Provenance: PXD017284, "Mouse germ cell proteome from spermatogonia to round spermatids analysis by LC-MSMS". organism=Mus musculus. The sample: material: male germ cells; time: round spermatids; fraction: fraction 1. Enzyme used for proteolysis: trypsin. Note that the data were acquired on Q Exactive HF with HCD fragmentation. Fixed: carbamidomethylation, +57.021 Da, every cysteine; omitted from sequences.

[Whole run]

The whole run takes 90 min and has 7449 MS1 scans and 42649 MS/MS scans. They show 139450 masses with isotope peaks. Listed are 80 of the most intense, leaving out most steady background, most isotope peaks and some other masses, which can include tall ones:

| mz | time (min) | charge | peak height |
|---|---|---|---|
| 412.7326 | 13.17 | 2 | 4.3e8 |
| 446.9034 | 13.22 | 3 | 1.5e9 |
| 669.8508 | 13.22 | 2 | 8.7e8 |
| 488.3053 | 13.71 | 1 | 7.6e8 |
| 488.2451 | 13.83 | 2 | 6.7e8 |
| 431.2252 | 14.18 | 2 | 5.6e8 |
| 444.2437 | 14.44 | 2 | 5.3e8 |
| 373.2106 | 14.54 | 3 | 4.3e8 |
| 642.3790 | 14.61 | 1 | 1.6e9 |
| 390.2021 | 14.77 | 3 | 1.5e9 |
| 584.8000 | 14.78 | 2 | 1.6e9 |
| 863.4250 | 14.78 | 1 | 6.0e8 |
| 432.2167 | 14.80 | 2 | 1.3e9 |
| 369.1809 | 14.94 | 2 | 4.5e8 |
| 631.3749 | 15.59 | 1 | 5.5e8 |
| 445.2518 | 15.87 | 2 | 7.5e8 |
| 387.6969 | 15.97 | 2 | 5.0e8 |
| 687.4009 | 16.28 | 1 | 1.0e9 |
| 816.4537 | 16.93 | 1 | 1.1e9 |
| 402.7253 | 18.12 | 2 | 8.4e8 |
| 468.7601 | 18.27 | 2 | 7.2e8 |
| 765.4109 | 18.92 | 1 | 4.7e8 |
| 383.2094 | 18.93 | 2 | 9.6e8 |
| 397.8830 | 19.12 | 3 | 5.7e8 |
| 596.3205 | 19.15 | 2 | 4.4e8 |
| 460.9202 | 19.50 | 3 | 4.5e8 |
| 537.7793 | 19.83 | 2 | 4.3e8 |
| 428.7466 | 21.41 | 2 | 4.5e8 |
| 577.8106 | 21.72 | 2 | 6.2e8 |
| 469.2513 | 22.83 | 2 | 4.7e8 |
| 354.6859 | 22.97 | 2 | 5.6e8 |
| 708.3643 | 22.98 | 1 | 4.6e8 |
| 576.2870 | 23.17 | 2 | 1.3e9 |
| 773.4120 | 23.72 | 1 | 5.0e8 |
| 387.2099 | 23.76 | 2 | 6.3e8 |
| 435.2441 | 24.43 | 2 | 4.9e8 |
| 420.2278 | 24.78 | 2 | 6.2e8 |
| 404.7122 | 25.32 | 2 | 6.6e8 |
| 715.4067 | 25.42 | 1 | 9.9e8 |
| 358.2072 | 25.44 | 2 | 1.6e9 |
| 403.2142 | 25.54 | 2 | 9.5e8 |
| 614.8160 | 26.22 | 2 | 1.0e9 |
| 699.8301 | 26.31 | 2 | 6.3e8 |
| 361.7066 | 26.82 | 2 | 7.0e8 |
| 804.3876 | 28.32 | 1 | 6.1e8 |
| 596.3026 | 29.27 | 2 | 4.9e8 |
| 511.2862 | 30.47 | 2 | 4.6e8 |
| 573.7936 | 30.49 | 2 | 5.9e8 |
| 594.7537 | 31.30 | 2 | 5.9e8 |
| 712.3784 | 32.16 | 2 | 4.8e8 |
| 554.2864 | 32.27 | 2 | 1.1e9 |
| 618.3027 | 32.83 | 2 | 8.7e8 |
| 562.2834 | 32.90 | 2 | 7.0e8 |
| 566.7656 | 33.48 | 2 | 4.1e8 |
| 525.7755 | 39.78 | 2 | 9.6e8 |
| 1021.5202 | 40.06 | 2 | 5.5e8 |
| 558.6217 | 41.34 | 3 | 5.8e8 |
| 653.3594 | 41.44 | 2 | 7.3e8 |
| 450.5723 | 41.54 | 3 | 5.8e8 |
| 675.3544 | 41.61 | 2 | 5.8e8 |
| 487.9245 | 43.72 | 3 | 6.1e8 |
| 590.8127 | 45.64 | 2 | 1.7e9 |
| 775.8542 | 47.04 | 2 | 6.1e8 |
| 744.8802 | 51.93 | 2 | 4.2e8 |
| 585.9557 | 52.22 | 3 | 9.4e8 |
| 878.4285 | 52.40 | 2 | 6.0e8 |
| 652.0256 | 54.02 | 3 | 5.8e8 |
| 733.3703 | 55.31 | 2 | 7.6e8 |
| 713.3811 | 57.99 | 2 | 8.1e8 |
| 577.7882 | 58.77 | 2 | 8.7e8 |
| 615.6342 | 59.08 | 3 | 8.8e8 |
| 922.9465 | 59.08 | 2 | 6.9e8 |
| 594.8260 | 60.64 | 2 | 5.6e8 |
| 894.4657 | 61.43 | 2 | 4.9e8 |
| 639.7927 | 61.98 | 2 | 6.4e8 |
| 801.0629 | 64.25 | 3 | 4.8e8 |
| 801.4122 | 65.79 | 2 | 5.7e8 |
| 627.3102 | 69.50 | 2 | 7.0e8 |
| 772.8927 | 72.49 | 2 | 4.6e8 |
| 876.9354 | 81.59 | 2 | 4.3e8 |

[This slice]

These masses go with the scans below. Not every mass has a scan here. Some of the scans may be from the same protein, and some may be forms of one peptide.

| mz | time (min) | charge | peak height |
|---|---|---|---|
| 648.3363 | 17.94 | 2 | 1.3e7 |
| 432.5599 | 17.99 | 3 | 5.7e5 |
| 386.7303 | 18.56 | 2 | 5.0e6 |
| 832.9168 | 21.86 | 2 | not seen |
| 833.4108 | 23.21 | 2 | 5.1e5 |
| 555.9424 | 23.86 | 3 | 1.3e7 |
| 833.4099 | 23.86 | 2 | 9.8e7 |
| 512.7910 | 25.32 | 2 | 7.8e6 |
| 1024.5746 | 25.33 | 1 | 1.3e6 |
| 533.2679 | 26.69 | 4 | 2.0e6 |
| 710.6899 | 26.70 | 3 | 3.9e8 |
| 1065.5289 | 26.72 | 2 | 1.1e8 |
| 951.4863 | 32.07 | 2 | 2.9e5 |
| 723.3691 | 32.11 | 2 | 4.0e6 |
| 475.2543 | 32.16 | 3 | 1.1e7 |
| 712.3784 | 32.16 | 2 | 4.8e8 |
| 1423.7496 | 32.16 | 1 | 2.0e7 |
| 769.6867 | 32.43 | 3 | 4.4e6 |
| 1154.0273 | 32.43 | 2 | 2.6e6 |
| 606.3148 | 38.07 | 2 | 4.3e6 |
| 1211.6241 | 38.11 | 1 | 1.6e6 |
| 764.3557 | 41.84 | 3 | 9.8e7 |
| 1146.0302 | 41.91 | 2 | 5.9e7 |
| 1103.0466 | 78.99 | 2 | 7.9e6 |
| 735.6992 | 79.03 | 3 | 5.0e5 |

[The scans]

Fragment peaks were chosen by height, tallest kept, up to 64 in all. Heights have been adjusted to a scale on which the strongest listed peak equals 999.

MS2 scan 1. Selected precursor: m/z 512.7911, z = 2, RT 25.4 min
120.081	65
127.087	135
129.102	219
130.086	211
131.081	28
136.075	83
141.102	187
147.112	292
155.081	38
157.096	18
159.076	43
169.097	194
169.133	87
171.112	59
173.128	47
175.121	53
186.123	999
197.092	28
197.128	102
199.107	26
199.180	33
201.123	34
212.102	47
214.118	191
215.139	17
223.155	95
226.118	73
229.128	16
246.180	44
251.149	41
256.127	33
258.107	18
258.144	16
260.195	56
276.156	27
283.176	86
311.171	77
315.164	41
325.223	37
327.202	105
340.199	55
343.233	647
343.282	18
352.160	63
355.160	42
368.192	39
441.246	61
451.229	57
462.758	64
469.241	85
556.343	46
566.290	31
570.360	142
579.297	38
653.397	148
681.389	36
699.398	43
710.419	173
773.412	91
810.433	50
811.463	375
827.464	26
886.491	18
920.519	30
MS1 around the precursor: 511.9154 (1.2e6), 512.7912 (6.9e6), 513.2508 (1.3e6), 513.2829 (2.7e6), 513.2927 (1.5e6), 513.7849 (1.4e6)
Possible peptides:
- NVTGPGGVPVK (confident, 99%)
Source protein: Y-box-binding protein 2 (Ybx2, Q9Z2C8)
Marked peaks:
* 127.087 = GP-CO internal
* 129.102 = y1-H2O
* 130.086 = y1-NH3
* 131.081 = TG-CO internal
* 147.112 = y1
* 155.081 = GP internal
* 157.096 = GV internal
* 159.076 = TG internal
* 169.133 = VP-CO internal
* 173.128 = VT-CO internal
* 186.123 = a2
* 197.092 = b2-NH3
* 197.128 = VP internal
* 201.123 = VT internal
* 212.102 = GPG internal
* 214.118 = b2
* 246.180 = y2
* 256.127 = TGP internal
* 258.144 = VTG internal
* 311.171 = PGGV internal
* 315.164 = b3
* 325.223 = y3-H2O
* 327.202 = y7²⁺
* 343.233 = y3
* 355.160 = b4-NH3
* 441.246 = a5
* 451.229 = b5-H2O
* 469.241 = b5
* 556.343 = y6
* 653.397 = y7
* 710.419 = y8
* 811.463 = y9

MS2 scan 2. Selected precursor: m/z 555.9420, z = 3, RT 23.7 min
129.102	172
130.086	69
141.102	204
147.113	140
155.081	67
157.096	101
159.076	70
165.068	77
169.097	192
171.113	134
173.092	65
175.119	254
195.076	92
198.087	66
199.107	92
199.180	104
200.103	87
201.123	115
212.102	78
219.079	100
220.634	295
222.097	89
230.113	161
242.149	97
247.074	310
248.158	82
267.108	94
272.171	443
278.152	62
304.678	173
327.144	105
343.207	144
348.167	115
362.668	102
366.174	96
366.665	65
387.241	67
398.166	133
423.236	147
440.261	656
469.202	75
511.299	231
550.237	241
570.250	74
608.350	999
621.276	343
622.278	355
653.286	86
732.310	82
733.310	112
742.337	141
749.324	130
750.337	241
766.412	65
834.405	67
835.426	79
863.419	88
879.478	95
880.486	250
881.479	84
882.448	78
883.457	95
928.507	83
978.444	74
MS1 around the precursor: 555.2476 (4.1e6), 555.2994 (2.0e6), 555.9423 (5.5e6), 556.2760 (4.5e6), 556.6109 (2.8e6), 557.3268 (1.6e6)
Possible peptides:
- TPGN[Deamidated]QATAASGTPAPPAR (probable, 90%)
Source protein: Y-box-binding protein 2 (Ybx2, Q9Z2C8)
Marked peaks:
* 171.113 = a2
* 175.119 = y1
* 199.107 = b2
* 212.102 = AAS-H2O internal
* 220.634 = y4²⁺
* 230.113 = AAS internal
* 304.678 = y6²⁺
* 343.207 = y3
* 398.166 = PGN[Deamidated]Q internal
* 423.236 = y4-NH3
* 440.261 = y4
* 469.202 = PGN[Deamidated]QA internal
* 511.299 = y5
* 570.250 = b6
* 608.350 = y6
* 653.286 = b7-H2O
* 742.337 = b8
* 766.412 = y8

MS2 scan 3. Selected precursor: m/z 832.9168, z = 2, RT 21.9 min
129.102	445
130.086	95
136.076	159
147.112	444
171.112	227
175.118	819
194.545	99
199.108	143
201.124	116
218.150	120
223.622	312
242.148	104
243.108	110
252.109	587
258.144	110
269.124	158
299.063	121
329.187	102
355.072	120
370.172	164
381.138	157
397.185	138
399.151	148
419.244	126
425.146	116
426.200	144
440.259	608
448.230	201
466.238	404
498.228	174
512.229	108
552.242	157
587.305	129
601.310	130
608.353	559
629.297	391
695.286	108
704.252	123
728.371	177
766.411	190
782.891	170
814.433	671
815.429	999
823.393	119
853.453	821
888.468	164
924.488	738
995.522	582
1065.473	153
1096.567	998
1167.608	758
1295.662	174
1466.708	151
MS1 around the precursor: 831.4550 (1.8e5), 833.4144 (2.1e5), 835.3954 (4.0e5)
Against scan 2, this peptide measures about 0.99 Da lighter. Shared peaks include scan 2's b2, y1, y4, y6 and y8.
Possible peptides:
- TPGNQATAASGTPAPPAR (confident, 99%)
Source protein: Y-box-binding protein 2 (Ybx2, Q9Z2C8)
Marked peaks:
* 171.112 = a2
* 175.118 = y1
* 199.108 = b2
* 243.108 = NQ internal
* 269.124 = PGN internal
* 370.172 = b4
* 440.259 = y4
* 498.228 = b5
* 552.242 = b6-NH3
* 608.353 = y6
* 766.411 = y8
* 853.453 = y9
* 924.488 = y10
* 995.522 = y11
* 1096.567 = y12
* 1167.608 = y13
* 1295.662 = y14
* 1466.708 = y16

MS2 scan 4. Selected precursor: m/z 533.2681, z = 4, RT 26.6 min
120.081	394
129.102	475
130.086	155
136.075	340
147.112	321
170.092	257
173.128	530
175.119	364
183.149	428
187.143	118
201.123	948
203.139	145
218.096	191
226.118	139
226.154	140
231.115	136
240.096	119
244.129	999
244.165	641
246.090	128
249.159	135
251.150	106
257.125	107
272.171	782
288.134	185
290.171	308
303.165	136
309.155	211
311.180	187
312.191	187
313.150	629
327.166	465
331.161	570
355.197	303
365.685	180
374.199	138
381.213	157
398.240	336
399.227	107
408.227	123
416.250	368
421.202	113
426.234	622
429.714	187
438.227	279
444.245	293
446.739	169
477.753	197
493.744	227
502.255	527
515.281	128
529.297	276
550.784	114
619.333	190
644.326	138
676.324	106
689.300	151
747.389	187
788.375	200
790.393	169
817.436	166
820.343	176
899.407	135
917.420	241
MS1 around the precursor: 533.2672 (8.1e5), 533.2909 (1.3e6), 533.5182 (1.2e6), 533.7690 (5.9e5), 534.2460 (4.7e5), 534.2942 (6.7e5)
Possible peptides:
- GPRPPNQQQPIEGSDGVEPK (confident, 99%)
Source protein: Y-box-binding protein 2 (Ybx2, Q9Z2C8)
Marked peaks:
* 129.102 = y1-H2O
* 130.086 = y1-NH3
* 147.112 = y1
* 226.154 = y2-H2O
* 244.165 = y2
* 309.155 = PPN internal
* 311.180 = b3
* 355.197 = y3-H2O
* 365.685 = b7-NH3²⁺
* 374.199 = b7²⁺
* 429.714 = b8-NH3²⁺
* 438.227 = b8²⁺
* 493.744 = b9-NH3²⁺
* 502.255 = b9²⁺
* 529.297 = y5
* 550.784 = b10²⁺
* 619.333 = b6
* 644.326 = y6
* 747.389 = b7
* 788.375 = y8
* 899.407 = y9-H2O
* 917.420 = y9

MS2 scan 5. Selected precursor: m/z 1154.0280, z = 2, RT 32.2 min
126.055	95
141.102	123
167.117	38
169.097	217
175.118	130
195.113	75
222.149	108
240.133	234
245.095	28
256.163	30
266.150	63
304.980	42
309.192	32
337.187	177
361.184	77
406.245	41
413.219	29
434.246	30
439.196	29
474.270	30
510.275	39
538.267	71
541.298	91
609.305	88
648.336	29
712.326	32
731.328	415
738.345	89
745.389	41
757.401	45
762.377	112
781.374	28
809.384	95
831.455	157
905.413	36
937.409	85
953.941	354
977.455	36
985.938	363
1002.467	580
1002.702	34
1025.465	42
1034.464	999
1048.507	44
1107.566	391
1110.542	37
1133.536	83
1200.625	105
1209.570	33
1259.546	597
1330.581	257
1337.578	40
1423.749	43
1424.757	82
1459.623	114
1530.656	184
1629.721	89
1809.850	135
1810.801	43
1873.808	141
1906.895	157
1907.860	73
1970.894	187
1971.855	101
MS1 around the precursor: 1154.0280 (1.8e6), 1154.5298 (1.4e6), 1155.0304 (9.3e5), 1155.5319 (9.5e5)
Possible peptides:
- PAAPPPM[Oxidation]VAEAPSGGTEPGSEGER (confident, 98%)
Source protein: Y-box-binding protein 2 (Ybx2, Q9Z2C8)
Marked peaks:
* 141.102 = a2
* 167.117 = PP-CO internal
* 169.097 = b2
* 175.118 = y1
* 195.113 = PP internal
* 240.133 = b3
* 245.095 = PM[Oxidation] internal
* 266.150 = APP internal
* 309.192 = a4
* 337.187 = b4
* 361.184 = y3
* 439.196 = PPPM[Oxidation] internal
* 538.267 = PPPM[Oxidation]V internal
* 609.305 = PPPM[Oxidation]VA internal
* 731.328 = y7
* 905.413 = y19-CH4SO²⁺
* 937.409 = y19²⁺
* 953.941 = y20-CH4SO²⁺
* 985.938 = y20²⁺
* 1002.467 = y21-CH4SO²⁺
* 1025.465 = y21-H2O²⁺
* 1034.464 = y21²⁺
* 1048.507 = b11
* 1259.546 = y13
* 1330.581 = y14
* 1459.623 = y15
* 1530.656 = y16
* 1629.721 = y17
* 1873.808 = y19

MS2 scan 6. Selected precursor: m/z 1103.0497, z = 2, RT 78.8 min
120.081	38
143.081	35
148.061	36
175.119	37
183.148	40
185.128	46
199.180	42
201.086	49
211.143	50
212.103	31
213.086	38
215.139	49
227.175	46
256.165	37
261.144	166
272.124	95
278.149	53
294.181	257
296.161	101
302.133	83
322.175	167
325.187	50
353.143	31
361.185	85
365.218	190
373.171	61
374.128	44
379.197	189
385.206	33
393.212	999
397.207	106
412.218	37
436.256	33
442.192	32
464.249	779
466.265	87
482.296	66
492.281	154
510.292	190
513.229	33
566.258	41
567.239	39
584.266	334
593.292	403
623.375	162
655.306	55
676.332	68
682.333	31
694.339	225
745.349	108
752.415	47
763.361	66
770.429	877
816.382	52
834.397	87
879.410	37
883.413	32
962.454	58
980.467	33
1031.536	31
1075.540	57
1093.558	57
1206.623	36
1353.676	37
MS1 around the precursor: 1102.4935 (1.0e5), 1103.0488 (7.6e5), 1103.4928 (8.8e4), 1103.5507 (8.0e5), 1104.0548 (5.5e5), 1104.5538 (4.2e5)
Possible peptides:
- [Gln->pyro-Glu]-QPIAAETSAPINSGDPPTTILE (probable, 90%)
Source protein: Y-box-binding protein 2 (Ybx2, Q9Z2C8)
Marked peaks:
* 143.081 = AA internal
* 148.061 = y1
* 183.148 = PI-CO internal
* 185.128 = IA internal
* 199.180 = IL-CO internal
* 201.086 = AE internal
* 211.143 = PI internal
* 213.086 = DP internal
* 215.139 = TI internal
* 227.175 = IL internal
* 256.165 = IAA internal
* 261.144 = y2
* 272.124 = AAE internal
* 278.149 = PPT-H2O internal
* 294.181 = a3
* 296.161 = PPT internal
* 302.133 = AET internal
* 322.175 = b3
* 325.187 = PIN internal
* 365.218 = a4
* 373.171 = AAET internal
* 374.128 = NSGD internal
* 385.206 = IAAE internal
* 393.212 = b4
* 397.207 = PPTT internal
* 412.218 = PINS internal
* 436.256 = a5
* 464.249 = b5
* 510.292 = PPTTI internal
* 584.266 = PINSGD internal
* 593.292 = b6
* 623.375 = PPTTIL internal
* 676.332 = b7-H2O
* 694.339 = b7
* 752.415 = y7-H2O
* 763.361 = b8-H2O
* 770.429 = y7
* 834.397 = b9-H2O
* 1353.676 = y13

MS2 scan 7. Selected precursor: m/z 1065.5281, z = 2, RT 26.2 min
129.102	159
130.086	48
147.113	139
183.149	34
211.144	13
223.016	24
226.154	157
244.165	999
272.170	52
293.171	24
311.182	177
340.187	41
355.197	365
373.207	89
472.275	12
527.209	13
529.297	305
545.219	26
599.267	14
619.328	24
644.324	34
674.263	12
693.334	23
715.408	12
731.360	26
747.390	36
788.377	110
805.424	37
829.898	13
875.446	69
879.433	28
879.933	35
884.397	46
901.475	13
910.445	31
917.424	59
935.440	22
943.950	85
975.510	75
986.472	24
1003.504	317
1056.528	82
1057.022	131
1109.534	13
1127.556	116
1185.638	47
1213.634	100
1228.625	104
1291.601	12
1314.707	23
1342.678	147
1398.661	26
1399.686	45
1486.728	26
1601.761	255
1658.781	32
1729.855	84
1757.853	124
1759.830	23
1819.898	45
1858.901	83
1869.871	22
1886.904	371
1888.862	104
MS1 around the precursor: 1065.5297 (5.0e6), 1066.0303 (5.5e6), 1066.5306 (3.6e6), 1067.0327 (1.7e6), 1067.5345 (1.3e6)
Same neutral mass as scan 4, in a different charge state and at about the same time. Recurring here: that scan's b6, b7, y1, y2, y5, y6, y8 and y9.
Possible peptides:
- GPRPPNQQQPIEGSDGVEPK (confident, 99%)
Source protein: Y-box-binding protein 2 (Ybx2, Q9Z2C8)
Marked peaks:
* 129.102 = y1-H2O
* 130.086 = y1-NH3
* 147.113 = y1
* 183.149 = PI-CO internal
* 211.144 = PI internal
* 226.154 = y2-H2O
* 244.165 = y2
* 293.171 = b3-H2O
* 311.182 = b3
* 340.187 = PIE internal
* 355.197 = y3-H2O
* 373.207 = y3
* 472.275 = y4
* 529.297 = y5
* 599.267 = PIEGSD internal
* 619.328 = b6
* 644.324 = y6
* 693.334 = PPNQQQ internal
* 731.360 = y7
* 747.390 = b7
* 788.377 = y8
* 829.898 = b16²⁺
* 875.446 = b8
* 879.433 = b17²⁺
* 879.933 = b17²⁺ iso1
* 910.445 = y17²⁺
* 917.424 = y9
* 935.440 = b18-NH3²⁺
* 943.950 = b18²⁺
* 975.510 = a9
* 986.472 = b9-NH3
* 1003.504 = b9
* 1056.528 = precursor-H2O²⁺
* 1057.022 = precursor-NH3²⁺
* 1127.556 = y11
* 1185.638 = a11
* 1213.634 = b11
* 1342.678 = b12
* 1486.728 = b14
* 1601.761 = b15
* 1658.781 = b16
* 1729.855 = a17
* 1757.853 = b17
* 1858.901 = a18
* 1869.871 = b18-NH3
* 1886.904 = b18

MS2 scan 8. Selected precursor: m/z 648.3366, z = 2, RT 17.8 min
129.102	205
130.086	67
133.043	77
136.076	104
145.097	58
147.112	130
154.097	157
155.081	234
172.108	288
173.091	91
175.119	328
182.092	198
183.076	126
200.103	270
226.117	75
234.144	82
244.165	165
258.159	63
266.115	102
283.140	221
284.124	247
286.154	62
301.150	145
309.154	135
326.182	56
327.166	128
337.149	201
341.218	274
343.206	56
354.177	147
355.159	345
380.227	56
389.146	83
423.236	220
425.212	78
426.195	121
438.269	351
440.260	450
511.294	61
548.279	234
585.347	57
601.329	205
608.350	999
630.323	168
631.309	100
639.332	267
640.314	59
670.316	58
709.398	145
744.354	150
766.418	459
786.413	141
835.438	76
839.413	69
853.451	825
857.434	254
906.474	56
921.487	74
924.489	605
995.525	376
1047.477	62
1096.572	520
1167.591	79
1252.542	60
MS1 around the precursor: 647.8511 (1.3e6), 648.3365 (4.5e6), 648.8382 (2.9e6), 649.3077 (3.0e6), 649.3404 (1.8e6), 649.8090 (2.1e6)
Against scan 3, the neutral mass is about 369.16 Da lighter. The peaks in common include scan 3's y1, y4, y6, y8, y9, y10, y11 and y12.
Possible peptides:
- QATAASGTPAPPAR (confident, 99%)
Source protein: Y-box-binding protein 2 (Ybx2, Q9Z2C8)
Marked peaks:
* 145.097 = AT-CO internal
* 155.081 = AT-H2O internal
* 172.108 = a2
* 173.091 = AT internal
* 175.119 = y1
* 182.092 = b2-H2O
* 183.076 = b2-NH3
* 200.103 = b2
* 283.140 = b3-H2O
* 284.124 = b3-NH3
* 301.150 = b3
* 326.182 = y3-NH3
* 327.166 = GTPA internal
* 343.206 = y3
* 354.177 = b4-H2O
* 355.159 = b4-NH3
* 423.236 = y4-NH3
* 425.212 = b5-H2O
* 426.195 = b5-NH3
* 440.260 = y4
* 511.294 = y5
* 608.350 = y6
* 639.332 = precursor-H2O²⁺
* 670.316 = b8-H2O
* 709.398 = y7
* 766.418 = y8
* 835.438 = y9-H2O
* 853.451 = y9
* 906.474 = y10-H2O
* 924.489 = y10
* 995.525 = y11
* 1096.572 = y12

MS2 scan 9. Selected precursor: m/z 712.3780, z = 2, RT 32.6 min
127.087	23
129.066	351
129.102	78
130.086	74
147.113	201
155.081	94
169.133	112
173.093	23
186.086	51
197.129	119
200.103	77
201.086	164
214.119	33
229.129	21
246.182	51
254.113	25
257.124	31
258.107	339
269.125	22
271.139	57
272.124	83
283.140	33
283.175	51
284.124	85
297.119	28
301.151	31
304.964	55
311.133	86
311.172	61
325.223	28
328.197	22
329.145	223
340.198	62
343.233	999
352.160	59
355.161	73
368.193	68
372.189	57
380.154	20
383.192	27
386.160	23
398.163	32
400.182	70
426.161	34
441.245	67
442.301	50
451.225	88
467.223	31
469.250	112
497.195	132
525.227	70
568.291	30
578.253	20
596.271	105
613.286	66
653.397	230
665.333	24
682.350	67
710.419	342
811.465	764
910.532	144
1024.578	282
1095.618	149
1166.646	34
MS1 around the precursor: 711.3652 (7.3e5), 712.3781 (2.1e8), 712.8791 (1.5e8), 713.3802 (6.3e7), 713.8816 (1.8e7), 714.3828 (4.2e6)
Compared with scan 1, this peptide measures about 399.17 Da heavier. Recurring here: that scan's y1, y2, y3, y7, y8 and y9.
Possible peptides:
- GAEAANVTGPGGVPVK (confident, 99%)
Source protein: a variant or close relative of Y-box-binding protein 2 (Ybx2, Q9Z2C8)
Marked peaks:
* 127.087 = GP-CO internal
* 129.066 = b2
* 129.102 = y1-H2O
* 130.086 = y1-NH3
* 147.113 = y1
* 155.081 = GP internal
* 169.133 = VP-CO internal
* 173.093 = AE-CO internal
* 186.086 = AN internal
* 197.129 = VP internal
* 201.086 = AE internal
* 214.119 = NV internal
* 246.182 = y2
* 254.113 = AEA-H2O internal
* 257.124 = AAN internal
* 258.107 = b3
* 269.125 = GPGG internal
* 272.124 = AEA internal
* 301.151 = a4
* 311.133 = b4-H2O
* 311.172 = PGGV internal
* 325.223 = y3-H2O
* 329.145 = b4
* 343.233 = y3
* 372.189 = a5
* 400.182 = b5
* 442.301 = y4
* 497.195 = b6-NH3
* 596.271 = b7-NH3
* 653.397 = y7
* 710.419 = y8
* 811.465 = y9
* 910.532 = y10
* 1024.578 = y11
* 1095.618 = y12
* 1166.646 = y13

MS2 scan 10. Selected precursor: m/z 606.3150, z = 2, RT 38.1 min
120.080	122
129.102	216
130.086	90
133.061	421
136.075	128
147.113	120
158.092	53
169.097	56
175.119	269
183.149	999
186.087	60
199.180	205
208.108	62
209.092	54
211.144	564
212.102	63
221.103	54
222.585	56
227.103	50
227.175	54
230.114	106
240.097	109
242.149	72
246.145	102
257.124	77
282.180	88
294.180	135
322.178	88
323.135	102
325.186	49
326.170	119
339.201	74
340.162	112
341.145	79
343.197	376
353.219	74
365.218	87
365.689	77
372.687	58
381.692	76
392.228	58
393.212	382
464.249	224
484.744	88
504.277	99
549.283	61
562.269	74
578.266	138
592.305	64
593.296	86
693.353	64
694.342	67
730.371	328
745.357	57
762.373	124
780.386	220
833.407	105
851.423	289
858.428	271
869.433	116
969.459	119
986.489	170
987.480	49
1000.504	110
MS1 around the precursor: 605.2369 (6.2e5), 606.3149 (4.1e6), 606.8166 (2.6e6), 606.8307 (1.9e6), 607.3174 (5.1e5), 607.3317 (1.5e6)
Possible peptides:
- QPIAAETSAPIN (probable, 90%)
Source protein: Y-box-binding protein 2 (Ybx2, Q9Z2C8)
Marked peaks:
* 133.061 = y1
* 208.108 = b2-H2O
* 209.092 = b2-NH3
* 246.145 = y2
* 282.180 = PIA internal
* 322.178 = b3-NH3
* 325.186 = y3-H2O
* 326.170 = y3-NH3
* 339.201 = b3
* 343.197 = y3
* 353.219 = PIAA internal
* 392.228 = b4-H2O
* 393.212 = b4-NH3
* 464.249 = b5-NH3
* 592.305 = b6-H2O
* 593.296 = b6-NH3
* 693.353 = b7-H2O
* 694.342 = b7-NH3
* 780.386 = b8-H2O
* 851.423 = b9-H2O
* 869.433 = b9

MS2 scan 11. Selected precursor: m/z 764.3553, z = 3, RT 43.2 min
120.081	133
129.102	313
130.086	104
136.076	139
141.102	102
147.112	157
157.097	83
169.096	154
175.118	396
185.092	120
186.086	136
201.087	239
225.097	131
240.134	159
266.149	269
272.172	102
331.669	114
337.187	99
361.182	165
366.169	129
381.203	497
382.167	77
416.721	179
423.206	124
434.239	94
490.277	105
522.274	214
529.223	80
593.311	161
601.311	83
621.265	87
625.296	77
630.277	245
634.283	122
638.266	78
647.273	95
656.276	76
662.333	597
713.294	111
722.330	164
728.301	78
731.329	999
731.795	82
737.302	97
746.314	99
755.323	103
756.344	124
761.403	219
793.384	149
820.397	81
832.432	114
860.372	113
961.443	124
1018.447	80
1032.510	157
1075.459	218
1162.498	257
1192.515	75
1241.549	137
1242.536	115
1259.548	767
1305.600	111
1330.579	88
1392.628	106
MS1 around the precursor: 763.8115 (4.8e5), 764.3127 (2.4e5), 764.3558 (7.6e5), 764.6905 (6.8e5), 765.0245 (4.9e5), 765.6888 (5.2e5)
Compared with scan 5, the neutral mass is about 16.00 Da lighter. The peaks in common include that scan's b2, b3, b4, y1, y3, y7, y13 and y14. Shifted by that mass: scan 5's b11 to 1032.510.
Possible peptides:
- PAAPPPMVAEAPSGGTEPGSEGER (confident, 99%)
Source protein: Y-box-binding protein 2 (Ybx2, Q9Z2C8)
Marked peaks:
* 141.102 = a2
* 157.097 = PS-CO internal
* 169.096 = b2
* 175.118 = y1
* 185.092 = PS internal
* 201.087 = AE internal
* 240.134 = b3
* 266.149 = APP internal
* 337.187 = b4
* 361.182 = y3
* 366.169 = y7²⁺
* 423.206 = PPPM internal
* 434.239 = b5
* 522.274 = PPPMV internal
* 529.223 = PSGGTE internal
* 593.311 = PPPMVA internal
* 621.265 = y13-H2O²⁺
* 625.296 = PPMVAE internal
* 630.277 = y13²⁺
* 634.283 = y6
* 662.333 = b7
* 731.329 = y7
* 761.403 = b8
* 832.432 = b9
* 860.372 = y8
* 1018.447 = y10
* 1032.510 = b11
* 1075.459 = y11
* 1162.498 = y12
* 1259.548 = y13
* 1330.579 = y14

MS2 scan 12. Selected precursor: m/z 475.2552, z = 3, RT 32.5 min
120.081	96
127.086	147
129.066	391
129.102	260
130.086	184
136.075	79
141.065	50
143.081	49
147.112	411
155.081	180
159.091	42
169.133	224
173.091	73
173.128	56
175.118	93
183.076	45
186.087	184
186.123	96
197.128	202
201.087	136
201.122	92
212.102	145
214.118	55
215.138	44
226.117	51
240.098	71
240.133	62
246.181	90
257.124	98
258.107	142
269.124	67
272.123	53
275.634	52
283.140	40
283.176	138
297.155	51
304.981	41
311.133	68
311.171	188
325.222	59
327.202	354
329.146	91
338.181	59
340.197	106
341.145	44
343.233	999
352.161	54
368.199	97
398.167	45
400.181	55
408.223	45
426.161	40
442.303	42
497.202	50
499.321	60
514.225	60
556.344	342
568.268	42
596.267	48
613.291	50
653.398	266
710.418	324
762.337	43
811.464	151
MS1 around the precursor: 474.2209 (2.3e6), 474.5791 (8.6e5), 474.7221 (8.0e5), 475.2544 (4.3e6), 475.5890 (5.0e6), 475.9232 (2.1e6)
The same neutral mass as scan 9, at another charge and at about the same time. Shared peaks include scan 9's b5, y1, y2, y3, y4, y7, y8 and y9.
Possible peptides:
- GAEAANVTGPGGVPVK (confident, 99%)
Source protein: a variant or close relative of Y-box-binding protein 2 (Ybx2, Q9Z2C8)
Marked peaks:
* 127.086 = GP-CO internal
* 129.066 = b2
* 129.102 = y1-H2O
* 130.086 = y1-NH3
* 143.081 = AA internal
* 147.112 = y1
* 155.081 = GP internal
* 169.133 = VP-CO internal
* 173.091 = AE-CO internal
* 173.128 = VT-CO internal
* 183.076 = AE-H2O internal
* 186.087 = AN internal
* 186.123 = NV-CO internal
* 197.128 = VP internal
* 201.087 = AE internal
* 201.122 = VT internal
* 212.102 = GPG internal
* 214.118 = NV internal
* 240.098 = b3-H2O
* 246.181 = y2
* 257.124 = AAN internal
* 258.107 = b3
* 269.124 = GPGG internal
* 272.123 = AEA internal
* 311.133 = b4-H2O
* 311.171 = PGGV internal
* 325.222 = y3-H2O
* 327.202 = y7²⁺
* 329.146 = b4
* 343.233 = y3
* 400.181 = b5
* 408.223 = PGGVP internal
* 442.303 = y4
* 497.202 = b6-NH3
* 499.321 = y5
* 514.225 = b6
* 556.344 = y6
* 596.267 = b7-NH3
* 613.291 = b7
* 653.398 = y7
* 710.418 = y8
* 811.464 = y9

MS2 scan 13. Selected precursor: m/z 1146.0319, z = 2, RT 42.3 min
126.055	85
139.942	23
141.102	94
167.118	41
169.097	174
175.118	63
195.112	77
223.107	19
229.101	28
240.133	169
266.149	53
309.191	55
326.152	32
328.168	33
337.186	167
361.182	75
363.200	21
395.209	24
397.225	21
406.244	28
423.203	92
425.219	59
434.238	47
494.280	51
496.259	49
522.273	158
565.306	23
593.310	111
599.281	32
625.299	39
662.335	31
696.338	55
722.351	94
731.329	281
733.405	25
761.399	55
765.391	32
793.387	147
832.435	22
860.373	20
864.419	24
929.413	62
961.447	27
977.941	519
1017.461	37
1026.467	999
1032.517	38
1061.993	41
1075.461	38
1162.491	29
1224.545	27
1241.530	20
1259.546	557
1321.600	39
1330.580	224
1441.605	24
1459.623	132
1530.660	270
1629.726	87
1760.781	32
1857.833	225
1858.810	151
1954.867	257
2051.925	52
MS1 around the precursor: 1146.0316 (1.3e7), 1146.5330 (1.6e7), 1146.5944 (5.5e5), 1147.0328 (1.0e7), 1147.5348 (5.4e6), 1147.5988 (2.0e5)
The same neutral mass as scan 11, in a different charge state. The peaks in common include scan 11's y1, y3, y7, y8, y11, y12, y13 and y14.
Possible peptides:
- PAAPPPMVAEAPSGGTEPGSEGER (confident, 99%)
Source protein: Y-box-binding protein 2 (Ybx2, Q9Z2C8)
Marked peaks:
* 141.102 = a2
* 167.118 = PP-CO internal
* 169.097 = b2
* 175.118 = y1
* 195.112 = PP internal
* 229.101 = PM internal
* 240.133 = b3
* 266.149 = APP internal
* 309.191 = a4
* 326.152 = PPM internal
* 328.168 = PMV internal
* 337.186 = b4
* 361.182 = y3
* 363.200 = APPP internal
* 406.244 = a5
* 423.203 = PPPM internal
* 425.219 = PPMV internal
* 434.238 = b5
* 496.259 = PPMVA internal
* 522.273 = PPPMV internal
* 593.310 = PPPMVA internal
* 599.281 = PMVAEA internal
* 625.299 = PPMVAE internal
* 662.335 = b7
* 731.329 = y7
* 733.405 = a8
* 761.399 = b8
* 832.435 = b9
* 860.373 = y8
* 929.413 = y19²⁺
* 977.941 = y20²⁺
* 1017.461 = y21-H2O²⁺
* 1026.467 = y21²⁺
* 1032.517 = b11
* 1061.993 = y22²⁺
* 1075.461 = y11
* 1162.491 = y12
* 1241.530 = y13-H2O
* 1259.546 = y13
* 1330.580 = y14
* 1441.605 = y15-H2O
* 1459.623 = y15
* 1530.660 = y16
* 1629.726 = y17
* 1760.781 = y18
* 1857.833 = y19
* 1954.867 = y20
* 2051.925 = y21

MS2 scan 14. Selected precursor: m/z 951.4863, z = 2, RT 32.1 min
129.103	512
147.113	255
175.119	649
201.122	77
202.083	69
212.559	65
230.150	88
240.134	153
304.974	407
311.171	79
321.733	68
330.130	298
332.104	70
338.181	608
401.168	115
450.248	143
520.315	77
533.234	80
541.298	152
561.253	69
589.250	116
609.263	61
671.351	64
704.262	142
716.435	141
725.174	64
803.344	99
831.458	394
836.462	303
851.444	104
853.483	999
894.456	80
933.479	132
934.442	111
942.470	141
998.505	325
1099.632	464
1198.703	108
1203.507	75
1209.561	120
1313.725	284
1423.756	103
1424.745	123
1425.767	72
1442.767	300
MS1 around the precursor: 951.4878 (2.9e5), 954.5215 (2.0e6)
Possible peptides:
- N[Deamidated]DTKEDVFVHQTAIKR (probable, 95%)
Source protein: Y-box-binding protein 2 (Ybx2, Q9Z2C8)
Marked peaks:
* 175.119 = y1
* 332.104 = b3
* 589.250 = b5
* 704.262 = b6
* 716.435 = y6
* 803.344 = b7
* 836.462 = y14²⁺
* 942.470 = precursor-H2O²⁺
* 1099.632 = y9
* 1198.703 = y10
* 1313.725 = y11
* 1424.745 = y12-H2O
* 1425.767 = y12-NH3
* 1442.767 = y12

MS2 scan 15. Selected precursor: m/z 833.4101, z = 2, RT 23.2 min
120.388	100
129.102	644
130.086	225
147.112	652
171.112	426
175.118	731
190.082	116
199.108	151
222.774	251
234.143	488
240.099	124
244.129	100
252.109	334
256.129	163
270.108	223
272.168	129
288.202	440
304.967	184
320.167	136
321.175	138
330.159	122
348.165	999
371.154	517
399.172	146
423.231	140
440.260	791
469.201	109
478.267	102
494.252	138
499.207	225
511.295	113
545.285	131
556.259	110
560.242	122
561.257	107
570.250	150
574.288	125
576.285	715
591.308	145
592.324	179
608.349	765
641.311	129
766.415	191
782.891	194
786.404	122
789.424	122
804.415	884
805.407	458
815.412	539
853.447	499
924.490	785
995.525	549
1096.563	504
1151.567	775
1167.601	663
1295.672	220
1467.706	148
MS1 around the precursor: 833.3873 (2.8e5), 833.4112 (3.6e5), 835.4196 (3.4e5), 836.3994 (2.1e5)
The same neutral mass as scan 2, in a different charge state and at about the same time. Recurring here: that scan's b2, b6, y1, y4, y5, y6 and y8.
Possible peptides:
- TPGN[Deamidated]QATAASGTPAPPAR (confident, 98%)
Source protein: Y-box-binding protein 2 (Ybx2, Q9Z2C8)
Marked peaks:
* 171.112 = a2
* 175.118 = y1
* 199.108 = b2
* 244.129 = ATA internal
* 256.129 = b3
* 270.108 = PGN[Deamidated] internal
* 371.154 = b4
* 423.231 = y4-NH3
* 440.260 = y4
* 469.201 = PGN[Deamidated]QA internal
* 499.207 = b5
* 511.295 = y5
* 570.250 = b6
* 608.349 = y6
* 766.415 = y8
* 782.891 = y17²⁺
* 853.447 = y9
* 924.490 = y10
* 995.525 = y11
* 1096.563 = y12
* 1167.601 = y13
* 1295.672 = y14
* 1467.706 = y16

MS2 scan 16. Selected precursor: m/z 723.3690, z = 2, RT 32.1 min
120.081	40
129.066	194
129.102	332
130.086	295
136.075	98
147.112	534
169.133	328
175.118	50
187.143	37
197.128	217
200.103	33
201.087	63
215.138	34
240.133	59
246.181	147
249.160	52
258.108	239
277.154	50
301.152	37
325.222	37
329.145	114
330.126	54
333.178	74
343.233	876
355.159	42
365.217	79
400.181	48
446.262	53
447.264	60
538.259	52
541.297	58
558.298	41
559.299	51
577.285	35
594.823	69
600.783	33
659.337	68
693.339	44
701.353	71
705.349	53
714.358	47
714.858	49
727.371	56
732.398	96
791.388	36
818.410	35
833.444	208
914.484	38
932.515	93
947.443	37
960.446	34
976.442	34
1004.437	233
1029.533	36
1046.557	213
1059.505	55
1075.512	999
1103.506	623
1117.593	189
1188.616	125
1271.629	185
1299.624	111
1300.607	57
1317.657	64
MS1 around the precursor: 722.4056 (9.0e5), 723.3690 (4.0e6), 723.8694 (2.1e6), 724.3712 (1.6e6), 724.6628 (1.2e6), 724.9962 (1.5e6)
Possible peptides: no peptide assigned

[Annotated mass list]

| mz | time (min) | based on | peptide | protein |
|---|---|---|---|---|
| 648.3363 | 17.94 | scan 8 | QATAASGTPAPPAR | Ybx2 |
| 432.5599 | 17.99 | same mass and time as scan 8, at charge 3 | QATAASGTPAPPAR | Ybx2 |
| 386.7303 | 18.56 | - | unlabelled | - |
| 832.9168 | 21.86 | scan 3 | TPGNQATAASGTPAPPAR | Ybx2 |
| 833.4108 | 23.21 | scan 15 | TPGN[Deamidated]QATAASGTPAPPAR | Ybx2 |
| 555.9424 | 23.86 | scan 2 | TPGN[Deamidated]QATAASGTPAPPAR | Ybx2 |
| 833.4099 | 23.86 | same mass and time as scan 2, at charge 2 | TPGN[Deamidated]QATAASGTPAPPAR | Ybx2 |
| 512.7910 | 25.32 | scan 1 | NVTGPGGVPVK | Ybx2 |
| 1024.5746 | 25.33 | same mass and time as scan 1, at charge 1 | NVTGPGGVPVK | Ybx2 |
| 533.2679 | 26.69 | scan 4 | GPRPPNQQQPIEGSDGVEPK | Ybx2 |
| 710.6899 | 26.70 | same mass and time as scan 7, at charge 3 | GPRPPNQQQPIEGSDGVEPK | Ybx2 |
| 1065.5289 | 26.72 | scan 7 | GPRPPNQQQPIEGSDGVEPK | Ybx2 |
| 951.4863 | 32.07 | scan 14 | N[Deamidated]DTKEDVFVHQTAIKR | Ybx2 |
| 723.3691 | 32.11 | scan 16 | unlabelled | - |
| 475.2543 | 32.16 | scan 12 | GAEAANVTGPGGVPVK | a variant or close relative of Ybx2 |
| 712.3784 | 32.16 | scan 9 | GAEAANVTGPGGVPVK | a variant or close relative of Ybx2 |
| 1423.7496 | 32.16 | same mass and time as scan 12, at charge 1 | GAEAANVTGPGGVPVK | a variant or close relative of Ybx2 |
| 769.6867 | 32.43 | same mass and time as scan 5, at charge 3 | PAAPPPM[Oxidation]VAEAPSGGTEPGSEGER | Ybx2 |
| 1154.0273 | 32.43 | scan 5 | PAAPPPM[Oxidation]VAEAPSGGTEPGSEGER | Ybx2 |
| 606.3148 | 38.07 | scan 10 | QPIAAETSAPIN | Ybx2 |
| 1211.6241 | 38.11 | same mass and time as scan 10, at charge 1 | QPIAAETSAPIN | Ybx2 |
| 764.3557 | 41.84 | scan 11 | PAAPPPMVAEAPSGGTEPGSEGER | Ybx2 |
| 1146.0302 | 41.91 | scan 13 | PAAPPPMVAEAPSGGTEPGSEGER | Ybx2 |
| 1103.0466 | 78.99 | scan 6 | [Gln->pyro-Glu]-QPIAAETSAPINSGDPPTTILE | Ybx2 |
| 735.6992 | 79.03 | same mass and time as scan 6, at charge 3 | [Gln->pyro-Glu]-QPIAAETSAPINSGDPPTTILE | Ybx2 |

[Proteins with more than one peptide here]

- Scans 1, 2, 3, 4, 5, 6, 7, 8, 9, 10, 11, 12, 13, 14 and 15: 9 peptides of Y-box-binding protein 2 (Ybx2, Q9Z2C8) or of its close relatives.